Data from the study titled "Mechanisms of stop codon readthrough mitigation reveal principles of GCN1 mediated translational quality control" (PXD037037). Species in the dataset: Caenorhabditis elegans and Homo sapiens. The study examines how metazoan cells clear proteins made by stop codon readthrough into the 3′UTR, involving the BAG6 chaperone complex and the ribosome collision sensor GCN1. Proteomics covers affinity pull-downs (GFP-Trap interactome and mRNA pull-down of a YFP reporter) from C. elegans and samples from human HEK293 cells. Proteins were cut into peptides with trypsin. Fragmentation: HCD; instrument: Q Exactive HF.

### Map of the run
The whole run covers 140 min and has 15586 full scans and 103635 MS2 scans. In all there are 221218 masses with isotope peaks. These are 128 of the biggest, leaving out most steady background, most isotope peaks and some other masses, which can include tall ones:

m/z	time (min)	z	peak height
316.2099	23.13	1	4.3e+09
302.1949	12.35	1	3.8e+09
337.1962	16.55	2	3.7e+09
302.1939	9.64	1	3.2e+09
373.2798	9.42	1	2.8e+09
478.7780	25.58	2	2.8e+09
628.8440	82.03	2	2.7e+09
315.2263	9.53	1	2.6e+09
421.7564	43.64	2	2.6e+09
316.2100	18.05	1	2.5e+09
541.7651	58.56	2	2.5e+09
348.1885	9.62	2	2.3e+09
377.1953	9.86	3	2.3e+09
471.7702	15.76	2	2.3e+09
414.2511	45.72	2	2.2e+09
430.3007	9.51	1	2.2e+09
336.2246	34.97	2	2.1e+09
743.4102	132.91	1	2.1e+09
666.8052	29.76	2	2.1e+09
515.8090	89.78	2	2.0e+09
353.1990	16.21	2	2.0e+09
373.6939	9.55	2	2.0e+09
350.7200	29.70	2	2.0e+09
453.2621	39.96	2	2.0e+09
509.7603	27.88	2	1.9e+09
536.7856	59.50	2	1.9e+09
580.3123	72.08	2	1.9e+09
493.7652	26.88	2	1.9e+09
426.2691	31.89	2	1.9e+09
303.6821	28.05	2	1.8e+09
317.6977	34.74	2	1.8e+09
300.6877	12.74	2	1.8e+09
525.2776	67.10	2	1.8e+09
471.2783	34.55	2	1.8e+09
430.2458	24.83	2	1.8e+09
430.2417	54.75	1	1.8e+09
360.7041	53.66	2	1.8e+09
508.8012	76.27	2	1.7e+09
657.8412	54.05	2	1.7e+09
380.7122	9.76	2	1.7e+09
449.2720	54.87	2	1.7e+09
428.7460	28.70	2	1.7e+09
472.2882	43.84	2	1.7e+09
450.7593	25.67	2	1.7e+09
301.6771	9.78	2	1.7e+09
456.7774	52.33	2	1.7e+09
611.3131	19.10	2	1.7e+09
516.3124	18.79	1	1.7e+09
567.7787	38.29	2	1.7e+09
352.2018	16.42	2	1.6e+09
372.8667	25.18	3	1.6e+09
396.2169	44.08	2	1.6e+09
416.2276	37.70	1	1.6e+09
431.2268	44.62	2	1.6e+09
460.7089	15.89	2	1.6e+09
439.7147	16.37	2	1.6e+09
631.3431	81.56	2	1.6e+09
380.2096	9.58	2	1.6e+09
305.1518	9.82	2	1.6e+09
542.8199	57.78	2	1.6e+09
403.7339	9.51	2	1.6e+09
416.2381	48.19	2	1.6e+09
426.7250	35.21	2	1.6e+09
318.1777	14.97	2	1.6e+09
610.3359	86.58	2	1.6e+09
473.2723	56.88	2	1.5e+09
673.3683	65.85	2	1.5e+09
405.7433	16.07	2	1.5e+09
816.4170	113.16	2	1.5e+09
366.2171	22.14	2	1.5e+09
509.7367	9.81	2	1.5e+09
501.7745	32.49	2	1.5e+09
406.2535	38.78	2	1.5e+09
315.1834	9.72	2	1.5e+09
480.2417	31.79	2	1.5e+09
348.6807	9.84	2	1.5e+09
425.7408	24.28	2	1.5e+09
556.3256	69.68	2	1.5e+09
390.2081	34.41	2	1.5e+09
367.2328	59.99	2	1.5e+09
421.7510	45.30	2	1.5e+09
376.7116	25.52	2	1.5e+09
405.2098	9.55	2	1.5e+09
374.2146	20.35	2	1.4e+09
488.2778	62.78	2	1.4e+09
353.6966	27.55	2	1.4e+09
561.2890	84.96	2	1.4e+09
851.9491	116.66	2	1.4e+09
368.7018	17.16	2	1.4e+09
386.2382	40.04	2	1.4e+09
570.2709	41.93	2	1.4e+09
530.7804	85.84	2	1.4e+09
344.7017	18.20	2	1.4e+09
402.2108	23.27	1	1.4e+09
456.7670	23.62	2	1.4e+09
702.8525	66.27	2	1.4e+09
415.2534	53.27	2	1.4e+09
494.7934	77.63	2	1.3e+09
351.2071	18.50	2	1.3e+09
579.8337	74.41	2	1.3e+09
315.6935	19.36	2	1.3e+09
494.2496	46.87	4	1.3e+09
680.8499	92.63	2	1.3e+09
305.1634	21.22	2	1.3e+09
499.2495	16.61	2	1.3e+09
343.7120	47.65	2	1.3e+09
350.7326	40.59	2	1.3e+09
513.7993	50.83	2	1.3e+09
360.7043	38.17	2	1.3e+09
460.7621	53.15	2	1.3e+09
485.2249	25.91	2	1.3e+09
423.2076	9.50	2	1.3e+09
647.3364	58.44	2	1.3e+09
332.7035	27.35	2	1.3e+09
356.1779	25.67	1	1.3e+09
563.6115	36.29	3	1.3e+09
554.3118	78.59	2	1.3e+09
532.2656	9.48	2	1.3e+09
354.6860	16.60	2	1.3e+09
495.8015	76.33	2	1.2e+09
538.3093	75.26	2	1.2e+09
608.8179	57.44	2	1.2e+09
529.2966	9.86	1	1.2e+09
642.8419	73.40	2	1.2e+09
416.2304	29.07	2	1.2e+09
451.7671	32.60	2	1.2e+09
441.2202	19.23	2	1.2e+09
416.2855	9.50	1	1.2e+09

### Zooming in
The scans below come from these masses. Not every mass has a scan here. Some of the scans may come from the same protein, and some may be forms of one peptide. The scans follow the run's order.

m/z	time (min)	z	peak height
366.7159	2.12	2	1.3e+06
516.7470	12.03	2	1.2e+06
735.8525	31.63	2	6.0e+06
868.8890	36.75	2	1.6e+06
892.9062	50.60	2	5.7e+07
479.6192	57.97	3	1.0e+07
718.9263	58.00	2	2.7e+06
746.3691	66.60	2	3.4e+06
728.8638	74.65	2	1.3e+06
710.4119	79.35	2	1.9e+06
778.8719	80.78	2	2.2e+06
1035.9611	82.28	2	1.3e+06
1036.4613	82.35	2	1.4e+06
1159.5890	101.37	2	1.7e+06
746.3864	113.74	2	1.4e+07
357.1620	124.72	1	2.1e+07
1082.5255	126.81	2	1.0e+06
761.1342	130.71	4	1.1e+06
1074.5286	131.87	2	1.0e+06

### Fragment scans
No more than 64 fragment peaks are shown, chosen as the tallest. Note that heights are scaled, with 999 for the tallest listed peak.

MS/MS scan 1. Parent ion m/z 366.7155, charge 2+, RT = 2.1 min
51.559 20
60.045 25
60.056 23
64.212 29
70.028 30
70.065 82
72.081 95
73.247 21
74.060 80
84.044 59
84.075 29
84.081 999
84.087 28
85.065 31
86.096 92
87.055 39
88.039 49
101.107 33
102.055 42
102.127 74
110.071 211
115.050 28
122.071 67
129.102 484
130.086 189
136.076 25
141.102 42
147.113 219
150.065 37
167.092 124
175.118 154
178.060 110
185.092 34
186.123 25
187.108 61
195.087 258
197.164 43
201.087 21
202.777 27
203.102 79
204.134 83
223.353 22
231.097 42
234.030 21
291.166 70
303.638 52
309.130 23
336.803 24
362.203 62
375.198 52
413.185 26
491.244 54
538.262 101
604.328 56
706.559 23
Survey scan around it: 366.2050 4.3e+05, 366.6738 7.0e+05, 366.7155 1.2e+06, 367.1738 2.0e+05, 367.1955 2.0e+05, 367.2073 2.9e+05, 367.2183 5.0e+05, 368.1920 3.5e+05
What it could be:
1. KLEASGK (99%)
Protein: Splicing factor Cactin (CACTIN, Q8WUQ7, Homo sapiens)
Matched peaks:
60.045,imm(S)
84.044,imm(E-H2O)
84.081,imm(K-NH3)
86.096,imm(L/I)
101.107,a1
102.055,imm(E)
129.102,y1-H2O
130.086,y1-NH3
147.113,y1
186.123,y2-H2O
187.108,y2-NH3
204.134,y2
291.166,y3
362.203,y4
491.244,y5
604.328,y6

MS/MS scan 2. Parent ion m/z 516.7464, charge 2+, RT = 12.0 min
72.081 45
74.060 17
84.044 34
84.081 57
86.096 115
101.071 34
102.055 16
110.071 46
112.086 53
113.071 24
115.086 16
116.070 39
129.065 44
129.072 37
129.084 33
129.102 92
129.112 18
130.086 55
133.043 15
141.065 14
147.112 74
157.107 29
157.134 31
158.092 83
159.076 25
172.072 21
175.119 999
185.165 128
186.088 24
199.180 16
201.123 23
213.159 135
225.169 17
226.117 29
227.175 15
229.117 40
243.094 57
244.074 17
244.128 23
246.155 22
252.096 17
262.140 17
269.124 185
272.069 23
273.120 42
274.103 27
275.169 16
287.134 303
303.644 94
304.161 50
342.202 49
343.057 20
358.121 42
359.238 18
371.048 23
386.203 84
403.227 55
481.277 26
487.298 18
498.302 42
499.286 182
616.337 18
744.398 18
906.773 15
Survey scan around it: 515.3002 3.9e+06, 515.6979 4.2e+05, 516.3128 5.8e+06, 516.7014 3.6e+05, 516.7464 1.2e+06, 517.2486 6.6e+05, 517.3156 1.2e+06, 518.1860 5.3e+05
What it could be:
1. QC[Carbamidomethyl]QEQIAR (99%)
Protein: Mitochondrial potassium channel ATP-binding subunit (ABCB8, Q9NUT2, Homo sapiens)
Matched peaks:
84.044,imm(E-H2O)
86.096,imm(L/I)
101.071,a1
102.055,imm(E)
112.086,imm(R-NH3)
129.112,imm(R)
133.043,imm(C(cam))
157.107,y1-H2O
158.092,y1-NH3
175.119,y1
246.155,y2
272.069,b2-NH3
359.238,y3
487.298,y4
616.337,y5
744.398,y6

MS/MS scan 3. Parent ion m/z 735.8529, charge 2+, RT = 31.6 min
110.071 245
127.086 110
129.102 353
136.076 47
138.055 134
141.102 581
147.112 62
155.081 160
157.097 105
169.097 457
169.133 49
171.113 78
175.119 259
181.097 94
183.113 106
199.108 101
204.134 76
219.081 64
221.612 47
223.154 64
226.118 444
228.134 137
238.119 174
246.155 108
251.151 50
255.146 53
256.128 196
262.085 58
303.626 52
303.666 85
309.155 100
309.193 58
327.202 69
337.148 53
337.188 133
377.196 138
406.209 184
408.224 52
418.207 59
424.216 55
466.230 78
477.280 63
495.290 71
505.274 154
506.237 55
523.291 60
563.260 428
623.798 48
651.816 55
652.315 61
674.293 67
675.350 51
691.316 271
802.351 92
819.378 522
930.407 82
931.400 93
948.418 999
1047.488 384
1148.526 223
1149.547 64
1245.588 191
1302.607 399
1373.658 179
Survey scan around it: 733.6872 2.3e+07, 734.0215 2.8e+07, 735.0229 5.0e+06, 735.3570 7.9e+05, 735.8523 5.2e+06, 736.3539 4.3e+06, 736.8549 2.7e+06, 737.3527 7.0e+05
What it could be:
1. PAGPTVEQQGEMAR (99%)
Protein: Delta-1-pyrroline-5-carboxylate synthase (ALDH18A1, P54886, Homo sapiens)
Matched peaks:
127.086,GP-CO internal
141.102,a2
155.081,GP internal
169.097,b2
171.113,PT-CO internal
175.119,y1
181.097,PT-H2O internal
199.108,PT internal
226.118,b3
238.119,GPT-H2O internal
246.155,y2
256.128,GPT internal
377.196,y3
406.209,b5-H2O
424.216,b5
495.290,a6
505.274,b6-H2O
506.237,y4
523.291,b6
563.260,y5
674.293,y6-NH3
691.316,y6
802.351,y7-NH3
819.378,y7
930.407,y8-H2O
931.400,y8-NH3
948.418,y8
1047.488,y9
1148.526,y10
1245.588,y11
1302.607,y12
1373.658,y13

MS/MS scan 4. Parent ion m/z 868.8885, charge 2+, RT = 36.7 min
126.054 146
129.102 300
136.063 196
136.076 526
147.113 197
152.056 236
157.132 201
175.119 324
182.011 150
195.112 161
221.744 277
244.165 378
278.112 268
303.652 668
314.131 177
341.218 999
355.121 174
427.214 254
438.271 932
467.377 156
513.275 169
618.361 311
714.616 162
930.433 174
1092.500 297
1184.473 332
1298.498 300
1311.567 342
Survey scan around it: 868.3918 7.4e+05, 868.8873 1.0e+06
What it could be:
1. YNQTHYDFDNPPPK as its M+1 isotope (99%)
Protein: Splicing factor Cactin (CACTIN, Q8WUQ7, Homo sapiens)
Matched peaks:
129.102,y1-H2O
136.076,imm(Y)
147.113,y1
195.112,PP internal
244.165,y2
278.112,b2
341.218,y3
438.271,y4
1092.500,y9
1184.473,b9
1298.498,b10

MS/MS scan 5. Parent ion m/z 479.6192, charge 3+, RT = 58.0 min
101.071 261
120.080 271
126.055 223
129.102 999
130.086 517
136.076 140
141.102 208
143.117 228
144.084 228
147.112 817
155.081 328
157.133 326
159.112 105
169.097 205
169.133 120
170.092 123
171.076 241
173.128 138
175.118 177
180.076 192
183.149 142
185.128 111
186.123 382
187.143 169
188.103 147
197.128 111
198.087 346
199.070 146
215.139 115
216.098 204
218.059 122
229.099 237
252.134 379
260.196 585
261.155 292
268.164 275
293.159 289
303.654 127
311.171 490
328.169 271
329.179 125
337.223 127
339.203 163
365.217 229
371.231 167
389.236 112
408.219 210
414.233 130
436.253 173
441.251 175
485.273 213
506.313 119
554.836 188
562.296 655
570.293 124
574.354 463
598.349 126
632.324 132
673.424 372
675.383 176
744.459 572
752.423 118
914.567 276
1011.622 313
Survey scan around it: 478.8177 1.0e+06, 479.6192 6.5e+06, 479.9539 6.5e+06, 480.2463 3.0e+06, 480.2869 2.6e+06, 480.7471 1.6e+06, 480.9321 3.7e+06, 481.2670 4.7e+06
What it could be:
1. QSLPPGIQVKELK (99%)
Protein: Large ribosomal subunit protein eL38 (rpl-38, O17570, Caenorhabditis elegans)
Matched peaks:
101.071,a1
129.102,y1-H2O
130.086,y1-NH3
147.112,y1
188.103,a2
198.087,b2-H2O
199.070,b2-NH3
216.098,b2
252.134,PPG internal
260.196,y2
268.164,PGI internal
311.171,b3-H2O
329.179,b3
365.217,LPPG internal
371.231,y3-H2O
389.236,y3
408.219,b4-H2O
485.273,QVKE internal
506.313,y9(2+)
554.836,y10(2+)
562.296,b6-H2O
675.383,b7-H2O
744.459,y6
914.567,y8
1011.622,y9

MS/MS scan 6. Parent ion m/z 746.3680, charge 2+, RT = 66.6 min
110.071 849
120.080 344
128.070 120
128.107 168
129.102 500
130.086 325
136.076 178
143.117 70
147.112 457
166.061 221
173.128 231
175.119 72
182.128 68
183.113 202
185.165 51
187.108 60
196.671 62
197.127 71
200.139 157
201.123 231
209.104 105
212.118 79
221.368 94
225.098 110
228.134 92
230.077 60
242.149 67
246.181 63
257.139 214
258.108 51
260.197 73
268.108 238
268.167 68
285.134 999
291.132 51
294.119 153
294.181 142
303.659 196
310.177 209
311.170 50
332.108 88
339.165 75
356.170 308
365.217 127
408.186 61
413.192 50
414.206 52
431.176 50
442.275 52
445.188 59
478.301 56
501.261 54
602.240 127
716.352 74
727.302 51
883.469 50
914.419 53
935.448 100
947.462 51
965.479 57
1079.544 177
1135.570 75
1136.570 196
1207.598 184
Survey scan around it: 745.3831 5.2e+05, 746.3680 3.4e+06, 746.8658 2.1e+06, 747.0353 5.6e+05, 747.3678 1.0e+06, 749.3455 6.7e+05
What it could be:
1. FHAGPPYEDIAFK (99%)
Protein: Splicing factor Cactin (CACTIN, Q8WUQ7, Homo sapiens)
Matched peaks:
110.071,imm(H)
120.080,imm(F)
129.102,y1-H2O
130.086,y1-NH3
136.076,imm(Y)
147.112,y1
209.104,HA internal
257.139,a2
285.134,b2
294.181,y2
356.170,b3
365.217,y3
413.192,b4
478.301,y4
602.240,PPYED internal
1079.544,y9
1207.598,y11

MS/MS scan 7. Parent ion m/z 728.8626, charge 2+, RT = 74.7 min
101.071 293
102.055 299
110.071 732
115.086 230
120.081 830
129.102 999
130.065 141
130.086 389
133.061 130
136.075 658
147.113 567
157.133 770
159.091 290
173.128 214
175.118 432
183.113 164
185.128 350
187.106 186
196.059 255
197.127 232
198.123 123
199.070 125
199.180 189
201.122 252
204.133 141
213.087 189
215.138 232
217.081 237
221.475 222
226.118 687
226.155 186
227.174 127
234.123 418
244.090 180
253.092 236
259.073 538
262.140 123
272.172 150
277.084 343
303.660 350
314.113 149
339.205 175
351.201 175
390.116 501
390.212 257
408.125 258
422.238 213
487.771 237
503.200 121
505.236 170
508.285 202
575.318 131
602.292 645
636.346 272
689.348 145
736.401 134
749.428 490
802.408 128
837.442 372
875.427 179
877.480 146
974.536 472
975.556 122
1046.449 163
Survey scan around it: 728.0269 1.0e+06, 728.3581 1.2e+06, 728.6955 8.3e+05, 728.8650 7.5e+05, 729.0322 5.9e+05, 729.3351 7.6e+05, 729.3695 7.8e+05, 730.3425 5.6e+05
What it could be:
1. EM[Oxidation]MLVTSGAVAFGK (95%)
Protein: Delta-1-pyrroline-5-carboxylate synthase (ALDH18A1, P54886, Homo sapiens)
Matched peaks:
102.055,a1
120.081,imm(F)
129.102,y1-H2O
130.086,y1-NH3
147.113,y1
187.106,y2-NH3
204.133,y2
213.087,b2-CH4SO
259.073,b2-H2O
277.084,b2
351.201,y3
390.116,b3-H2O
408.125,b3
422.238,y4
503.200,b4-H2O
575.318,y6-NH3
736.401,y8
837.442,y9

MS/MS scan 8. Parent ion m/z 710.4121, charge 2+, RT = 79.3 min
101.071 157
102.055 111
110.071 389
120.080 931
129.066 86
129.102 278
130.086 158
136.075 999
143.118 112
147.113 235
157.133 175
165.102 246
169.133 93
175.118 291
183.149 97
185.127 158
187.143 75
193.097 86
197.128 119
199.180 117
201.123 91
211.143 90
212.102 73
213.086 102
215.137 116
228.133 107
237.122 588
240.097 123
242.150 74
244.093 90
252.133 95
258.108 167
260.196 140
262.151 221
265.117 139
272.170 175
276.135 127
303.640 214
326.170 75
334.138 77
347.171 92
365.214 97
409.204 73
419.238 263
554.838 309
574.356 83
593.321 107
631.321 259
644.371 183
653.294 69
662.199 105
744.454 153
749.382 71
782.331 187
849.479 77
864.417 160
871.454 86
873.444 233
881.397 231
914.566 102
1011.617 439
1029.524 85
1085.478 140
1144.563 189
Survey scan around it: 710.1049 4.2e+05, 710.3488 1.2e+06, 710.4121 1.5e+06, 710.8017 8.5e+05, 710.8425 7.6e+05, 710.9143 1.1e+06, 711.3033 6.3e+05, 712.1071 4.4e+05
Relative to scan 5, this peptide measures about 17.03 Da lighter. Shared peaks include that scan's y1, y2, y6, y8, y9 and y10(2+).
What it could be:
1. [Gln->pyro-Glu]-QSLPPGIQVKELK (90%)
Protein: Large ribosomal subunit protein eL38 (rpl-38, O17570, Caenorhabditis elegans)
Matched peaks:
101.071,imm(Q)
102.055,imm(E)
129.102,y1-H2O
130.086,y1-NH3
147.113,y1
260.196,y2
409.204,b4
554.838,y10(2+)
744.454,y6
914.566,y8
1011.617,y9

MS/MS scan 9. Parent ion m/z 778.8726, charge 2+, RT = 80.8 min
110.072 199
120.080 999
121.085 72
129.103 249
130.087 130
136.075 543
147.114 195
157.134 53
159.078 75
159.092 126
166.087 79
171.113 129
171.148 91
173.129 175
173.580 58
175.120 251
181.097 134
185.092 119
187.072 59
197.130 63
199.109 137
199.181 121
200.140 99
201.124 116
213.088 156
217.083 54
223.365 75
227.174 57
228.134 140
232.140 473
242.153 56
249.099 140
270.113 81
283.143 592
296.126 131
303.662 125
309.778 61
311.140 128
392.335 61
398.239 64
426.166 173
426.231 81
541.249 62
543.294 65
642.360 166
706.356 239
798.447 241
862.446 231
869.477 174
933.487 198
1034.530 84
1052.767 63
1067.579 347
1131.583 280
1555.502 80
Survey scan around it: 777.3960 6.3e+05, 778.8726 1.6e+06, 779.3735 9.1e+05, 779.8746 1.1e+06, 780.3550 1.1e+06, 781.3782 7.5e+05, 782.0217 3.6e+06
What it could be:
1. FYDPTAGVVM[Oxidation]LDGR (99%)
Protein: Mitochondrial potassium channel ATP-binding subunit (ABCB8, Q9NUT2, Homo sapiens)
Matched peaks:
120.080,imm(F)
121.085,imm(F) 13C
136.075,imm(Y)
171.113,PT-CO internal
175.120,y1
181.097,PT-H2O internal
185.092,DP-CO internal
199.109,PT internal
213.088,DP internal
228.134,AGV internal
232.140,y2
283.143,a2
311.140,b2
426.166,b3
642.360,y6-CH4SO
706.356,y6
798.447,y8-CH4SO
862.446,y8
933.487,y9
1034.530,y10
1067.579,y11-CH4SO
1131.583,y11

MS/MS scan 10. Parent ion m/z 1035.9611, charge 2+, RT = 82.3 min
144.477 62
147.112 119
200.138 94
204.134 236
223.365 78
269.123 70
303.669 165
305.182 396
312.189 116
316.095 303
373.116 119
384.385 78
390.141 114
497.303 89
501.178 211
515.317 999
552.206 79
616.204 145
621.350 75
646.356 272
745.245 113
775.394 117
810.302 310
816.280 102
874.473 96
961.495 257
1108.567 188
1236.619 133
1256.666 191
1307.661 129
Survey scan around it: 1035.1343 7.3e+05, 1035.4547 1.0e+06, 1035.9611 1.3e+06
What it could be:
1. EGM[Oxidation]GQDEAQFSVEMPLTGK as its M+1 isotope (99%)
Protein: Splicing factor Cactin (CACTIN, Q8WUQ7, Homo sapiens)
Matched peaks:
147.112,y1
204.134,y2
305.182,y3
312.189,PLT internal
316.095,b3-H2O
373.116,b4-H2O
390.141,GM[Oxidation]GQ internal
497.303,y5-H2O
501.178,b5-H2O
515.317,y5
616.204,b6-H2O
646.356,y6
745.245,b7-H2O
775.394,y7
816.280,b8-H2O
874.473,y8
961.495,y9
1108.567,y10
1236.619,y11
1307.661,y12

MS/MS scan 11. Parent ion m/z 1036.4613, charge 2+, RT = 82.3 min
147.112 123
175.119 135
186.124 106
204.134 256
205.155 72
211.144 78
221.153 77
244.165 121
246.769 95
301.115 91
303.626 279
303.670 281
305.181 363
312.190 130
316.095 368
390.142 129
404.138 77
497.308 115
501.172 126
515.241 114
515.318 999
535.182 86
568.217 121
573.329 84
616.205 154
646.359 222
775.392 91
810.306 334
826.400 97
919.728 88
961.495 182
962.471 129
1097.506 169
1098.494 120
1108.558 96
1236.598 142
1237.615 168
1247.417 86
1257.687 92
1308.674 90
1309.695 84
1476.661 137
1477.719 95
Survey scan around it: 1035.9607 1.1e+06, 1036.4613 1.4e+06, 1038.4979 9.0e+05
What it could be:
1. EGM[Oxidation]GQDEAQFSVEMPLTGK as its M+2 isotope (85%)
Protein: Splicing factor Cactin (CACTIN, Q8WUQ7, Homo sapiens)
Matched peaks:
147.112,y1
186.124,y2-H2O
204.134,y2
211.144,PL internal
301.115,GQD internal
305.181,y3
312.190,PLT internal
316.095,b3-H2O
390.142,GM[Oxidation]GQ internal
497.308,y5-H2O
501.172,b5-H2O
515.318,y5
616.205,b6-H2O
646.359,y6
775.392,y7
961.495,y9
1108.558,y10

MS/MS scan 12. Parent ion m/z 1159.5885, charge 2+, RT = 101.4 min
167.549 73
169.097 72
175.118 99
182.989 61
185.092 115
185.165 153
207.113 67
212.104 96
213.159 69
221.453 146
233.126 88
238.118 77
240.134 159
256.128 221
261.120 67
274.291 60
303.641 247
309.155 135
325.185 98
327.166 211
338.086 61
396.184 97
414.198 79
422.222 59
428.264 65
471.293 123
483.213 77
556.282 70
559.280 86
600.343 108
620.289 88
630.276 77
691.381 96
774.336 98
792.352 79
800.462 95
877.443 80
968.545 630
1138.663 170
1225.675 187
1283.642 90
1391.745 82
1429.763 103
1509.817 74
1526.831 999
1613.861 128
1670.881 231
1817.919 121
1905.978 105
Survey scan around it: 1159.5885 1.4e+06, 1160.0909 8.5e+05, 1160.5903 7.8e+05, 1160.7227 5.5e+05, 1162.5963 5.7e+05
What it could be:
1. SPAASSFGSPGFSGLPASLATGPVR (99%)
Protein: Nucleoporin NUP42 (NUP42, O15504, Homo sapiens)
Matched peaks:
169.097,PA internal
175.118,y1
185.092,b2
238.118,b3-H2O
240.134,PAA internal
256.128,b3
309.155,b4-H2O
327.166,b4
396.184,b5-H2O
414.198,b5
428.264,y4
483.213,b6-H2O
600.343,y6
630.276,b7-H2O
774.336,b9-H2O
792.352,b9
800.462,y8
968.545,y10
1138.663,y12
1225.675,y13
1429.763,y15
1509.817,y16-NH3
1526.831,y16
1613.861,y17
1670.881,y18
1817.919,y19

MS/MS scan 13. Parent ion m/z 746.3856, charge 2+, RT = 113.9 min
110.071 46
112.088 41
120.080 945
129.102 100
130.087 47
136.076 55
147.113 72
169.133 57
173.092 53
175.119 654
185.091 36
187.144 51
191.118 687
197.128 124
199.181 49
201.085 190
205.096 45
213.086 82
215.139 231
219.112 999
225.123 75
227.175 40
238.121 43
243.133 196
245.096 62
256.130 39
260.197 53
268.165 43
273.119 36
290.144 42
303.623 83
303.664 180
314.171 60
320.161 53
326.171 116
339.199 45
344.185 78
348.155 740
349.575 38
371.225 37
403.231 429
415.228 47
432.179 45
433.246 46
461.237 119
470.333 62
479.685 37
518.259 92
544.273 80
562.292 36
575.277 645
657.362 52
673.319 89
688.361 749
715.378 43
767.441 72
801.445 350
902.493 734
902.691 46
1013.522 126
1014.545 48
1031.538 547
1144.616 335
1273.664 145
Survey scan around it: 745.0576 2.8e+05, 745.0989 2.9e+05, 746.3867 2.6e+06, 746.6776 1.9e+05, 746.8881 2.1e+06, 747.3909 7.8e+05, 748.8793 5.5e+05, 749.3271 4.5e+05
What it could be:
1. FAELETILGDIDR (99%)
Protein: Crooked neck-like protein 1 (CRNKL1, Q9BZJ0, Homo sapiens)
Matched peaks:
112.088,imm(R-NH3)
120.080,imm(F)
173.092,AE-CO internal
175.119,y1
187.144,TI-CO internal
191.118,a2
197.128,TI-H2O internal
199.181,IL-CO internal
201.085,AE internal
215.139,TI internal
219.112,b2
225.123,EL-H2O internal
227.175,IL internal
243.133,EL internal
273.119,y2-NH3
290.144,y2
314.171,AEL internal
320.161,a3
348.155,b3
403.231,y3
433.246,a4
461.237,b4
518.259,y4
575.277,y5
673.319,b6-H2O
688.361,y6
801.445,y7
902.493,y8
1013.522,y9-H2O
1031.538,y9
1144.616,y10
1273.664,y11

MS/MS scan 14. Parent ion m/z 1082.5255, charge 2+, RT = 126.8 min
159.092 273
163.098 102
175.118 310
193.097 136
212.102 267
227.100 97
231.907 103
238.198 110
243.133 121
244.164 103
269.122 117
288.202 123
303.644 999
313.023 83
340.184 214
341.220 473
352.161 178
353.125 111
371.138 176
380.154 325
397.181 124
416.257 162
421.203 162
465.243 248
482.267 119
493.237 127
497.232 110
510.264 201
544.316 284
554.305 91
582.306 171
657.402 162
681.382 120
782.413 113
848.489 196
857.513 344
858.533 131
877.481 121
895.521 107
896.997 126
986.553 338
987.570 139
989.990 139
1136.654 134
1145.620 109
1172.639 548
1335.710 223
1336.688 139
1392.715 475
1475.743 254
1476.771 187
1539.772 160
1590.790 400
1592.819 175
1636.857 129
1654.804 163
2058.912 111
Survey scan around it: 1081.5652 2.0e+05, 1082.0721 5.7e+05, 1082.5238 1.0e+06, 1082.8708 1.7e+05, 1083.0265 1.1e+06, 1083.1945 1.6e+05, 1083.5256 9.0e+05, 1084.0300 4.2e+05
What it could be:
1. AGGPNLDM[Oxidation]GYWESLLQQLR (99%)
Protein: Splicing factor Cactin (CACTIN, Q8WUQ7, Homo sapiens)
Matched peaks:
159.092,imm(W)
175.118,y1
212.102,GGP internal
269.122,GPN internal
288.202,y2
380.154,b5-NH3
397.181,b5
416.257,y3
482.267,a6
493.237,b6-NH3
510.264,b6
544.316,y4
657.402,y5
857.513,y7
986.553,y8
989.990,y16(2+)
1172.639,y9
1335.710,y10
1392.715,y11
1539.772,y12
1590.790,y13-CH4SO
1654.804,y13

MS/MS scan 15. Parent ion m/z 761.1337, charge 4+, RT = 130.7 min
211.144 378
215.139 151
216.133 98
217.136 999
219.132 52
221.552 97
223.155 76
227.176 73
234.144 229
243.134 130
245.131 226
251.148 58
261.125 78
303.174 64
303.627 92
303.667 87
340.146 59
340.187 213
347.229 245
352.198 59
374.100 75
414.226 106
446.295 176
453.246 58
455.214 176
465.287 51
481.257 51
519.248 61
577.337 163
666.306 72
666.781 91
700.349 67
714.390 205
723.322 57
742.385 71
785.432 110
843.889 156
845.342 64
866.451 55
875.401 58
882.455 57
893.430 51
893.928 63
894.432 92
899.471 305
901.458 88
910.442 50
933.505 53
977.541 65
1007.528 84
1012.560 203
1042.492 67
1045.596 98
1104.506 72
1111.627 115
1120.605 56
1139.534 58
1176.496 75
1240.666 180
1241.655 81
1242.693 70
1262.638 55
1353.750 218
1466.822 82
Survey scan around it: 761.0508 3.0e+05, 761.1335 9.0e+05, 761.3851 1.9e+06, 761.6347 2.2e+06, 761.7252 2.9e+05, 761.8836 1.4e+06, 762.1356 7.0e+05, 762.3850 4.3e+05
What it could be:
1. IMPLEDM[Oxidation]NEFTTHILEVINAHMVLSK (70%)
2. IM[Oxidation]PLEDMNEFTTHILEVINAHMVLSK (30%)
Same sequence; the site is what is uncertain.
Protein: Replication protein A 32 kDa subunit (RPA2, P15927, Homo sapiens)
Matched peaks (first sequence):
211.144,PL internal
215.139,y4-NH3(2+)
216.133,y2-H2O
217.136,a2
223.155,HI-CO internal
227.176,IL internal
234.144,y2
243.134,LE internal
245.131,b2
251.148,HI internal
340.187,PLE internal
347.229,y3
352.198,THI internal
414.226,y11(3+)
446.295,y4
453.246,TTHI internal
455.214,PLED internal
481.257,HMVL internal
577.337,y5
714.390,y6
785.432,y7
882.455,y8-NH3
899.471,y8
1012.560,y9
1111.627,y10
1240.666,y11
1353.750,y12
1466.822,y13

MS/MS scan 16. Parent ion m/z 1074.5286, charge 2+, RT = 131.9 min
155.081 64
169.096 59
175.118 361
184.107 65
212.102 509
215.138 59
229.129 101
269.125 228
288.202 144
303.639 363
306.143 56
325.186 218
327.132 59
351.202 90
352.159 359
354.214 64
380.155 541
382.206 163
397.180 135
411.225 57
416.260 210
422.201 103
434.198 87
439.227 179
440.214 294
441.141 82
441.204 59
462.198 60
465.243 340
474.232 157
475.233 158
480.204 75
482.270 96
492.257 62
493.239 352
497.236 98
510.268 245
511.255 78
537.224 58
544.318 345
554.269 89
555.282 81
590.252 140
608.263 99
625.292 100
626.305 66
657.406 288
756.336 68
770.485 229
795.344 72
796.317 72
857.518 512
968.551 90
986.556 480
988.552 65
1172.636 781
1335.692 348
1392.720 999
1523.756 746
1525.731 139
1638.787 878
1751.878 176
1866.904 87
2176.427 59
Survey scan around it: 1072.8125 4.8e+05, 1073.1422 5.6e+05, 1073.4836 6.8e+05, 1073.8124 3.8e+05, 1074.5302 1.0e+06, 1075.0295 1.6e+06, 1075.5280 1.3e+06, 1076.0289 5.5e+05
Against scan 14, the neutral mass is about 15.99 Da lighter. The peaks in common include scan 14's y3, y4, y5, y7, y8, y9, y10 and y11. Moved by the same mass: scan 14's y12 to 1523.756, y13 to 1638.787.
What it could be:
1. AGGPNLDMGYWESLLQQLR (99%)
Protein: Splicing factor Cactin (CACTIN, Q8WUQ7, Homo sapiens)
Matched peaks:
155.081,GP internal
175.118,y1
184.107,PN-CO internal
212.102,PN internal
269.125,GPN internal
288.202,y2
325.186,PNL internal
380.155,b5-NH3
382.206,GPNL internal
397.180,b5
416.260,y3
440.214,PNLD internal
482.270,a6
492.257,b6-H2O
493.239,b6-NH3
510.268,b6
544.318,y4
608.263,b7-NH3
625.292,b7
657.406,y5
756.336,b8
770.485,y6
795.344,b9-H2O
857.518,y7
968.551,y8-H2O
986.556,y8
1172.636,y9
1335.692,y10
1392.720,y11
1523.756,y12
1638.787,y13
1751.878,y14

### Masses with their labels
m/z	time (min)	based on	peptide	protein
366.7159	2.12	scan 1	KLEASGK	CACTIN
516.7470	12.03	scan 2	QC[Carbamidomethyl]QEQIAR	ABCB8
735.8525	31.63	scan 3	PAGPTVEQQGEMAR	ALDH18A1
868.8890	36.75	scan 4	YNQTHYDFDNPPPK as its M+1 isotope	CACTIN
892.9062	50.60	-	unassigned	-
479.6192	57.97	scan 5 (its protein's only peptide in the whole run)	QSLPPGIQVKELK	rpl-38 (rests on one peptide)
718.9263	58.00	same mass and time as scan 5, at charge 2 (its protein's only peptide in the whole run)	QSLPPGIQVKELK	rpl-38 (rests on one peptide)
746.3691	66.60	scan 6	FHAGPPYEDIAFK	CACTIN
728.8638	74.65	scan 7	EM[Oxidation]MLVTSGAVAFGK	ALDH18A1
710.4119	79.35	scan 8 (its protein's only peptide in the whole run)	[Gln->pyro-Glu]-QSLPPGIQVKELK	rpl-38 (rests on one peptide)
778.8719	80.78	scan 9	FYDPTAGVVM[Oxidation]LDGR	ABCB8
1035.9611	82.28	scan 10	EGM[Oxidation]GQDEAQFSVEMPLTGK as its M+1 isotope	CACTIN
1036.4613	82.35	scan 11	EGM[Oxidation]GQDEAQFSVEMPLTGK as its M+2 isotope	CACTIN
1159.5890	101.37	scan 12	SPAASSFGSPGFSGLPASLATGPVR	NUP42
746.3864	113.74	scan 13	FAELETILGDIDR	CRNKL1
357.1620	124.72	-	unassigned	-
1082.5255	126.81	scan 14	AGGPNLDM[Oxidation]GYWESLLQQLR	CACTIN
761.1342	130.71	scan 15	IMPLEDM[Oxidation]NEFTTHILEVINAHMVLSK (site uncertain)	RPA2
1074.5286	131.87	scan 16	AGGPNLDMGYWESLLQQLR	CACTIN

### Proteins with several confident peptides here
- Scans 1, 4, 6, 10, 11, 14 and 16: 5 peptides of Splicing factor Cactin (CACTIN, Q8WUQ7, Homo sapiens). These scans cover residues 379-385, 427-445, 612-630, 658-671 and 710-722 of its 758 residues.
- Scans 2 and 9: 2 peptides of Mitochondrial potassium channel ATP-binding subunit (ABCB8, Q9NUT2, Homo sapiens). These scans cover residues 322-329 and 523-536 of its 735 residues.
- Scans 3 and 7: 2 peptides of Delta-1-pyrroline-5-carboxylate synthase (ALDH18A1, P54886, Homo sapiens). These scans cover residues 111-124 and 358-371 of its 795 residues.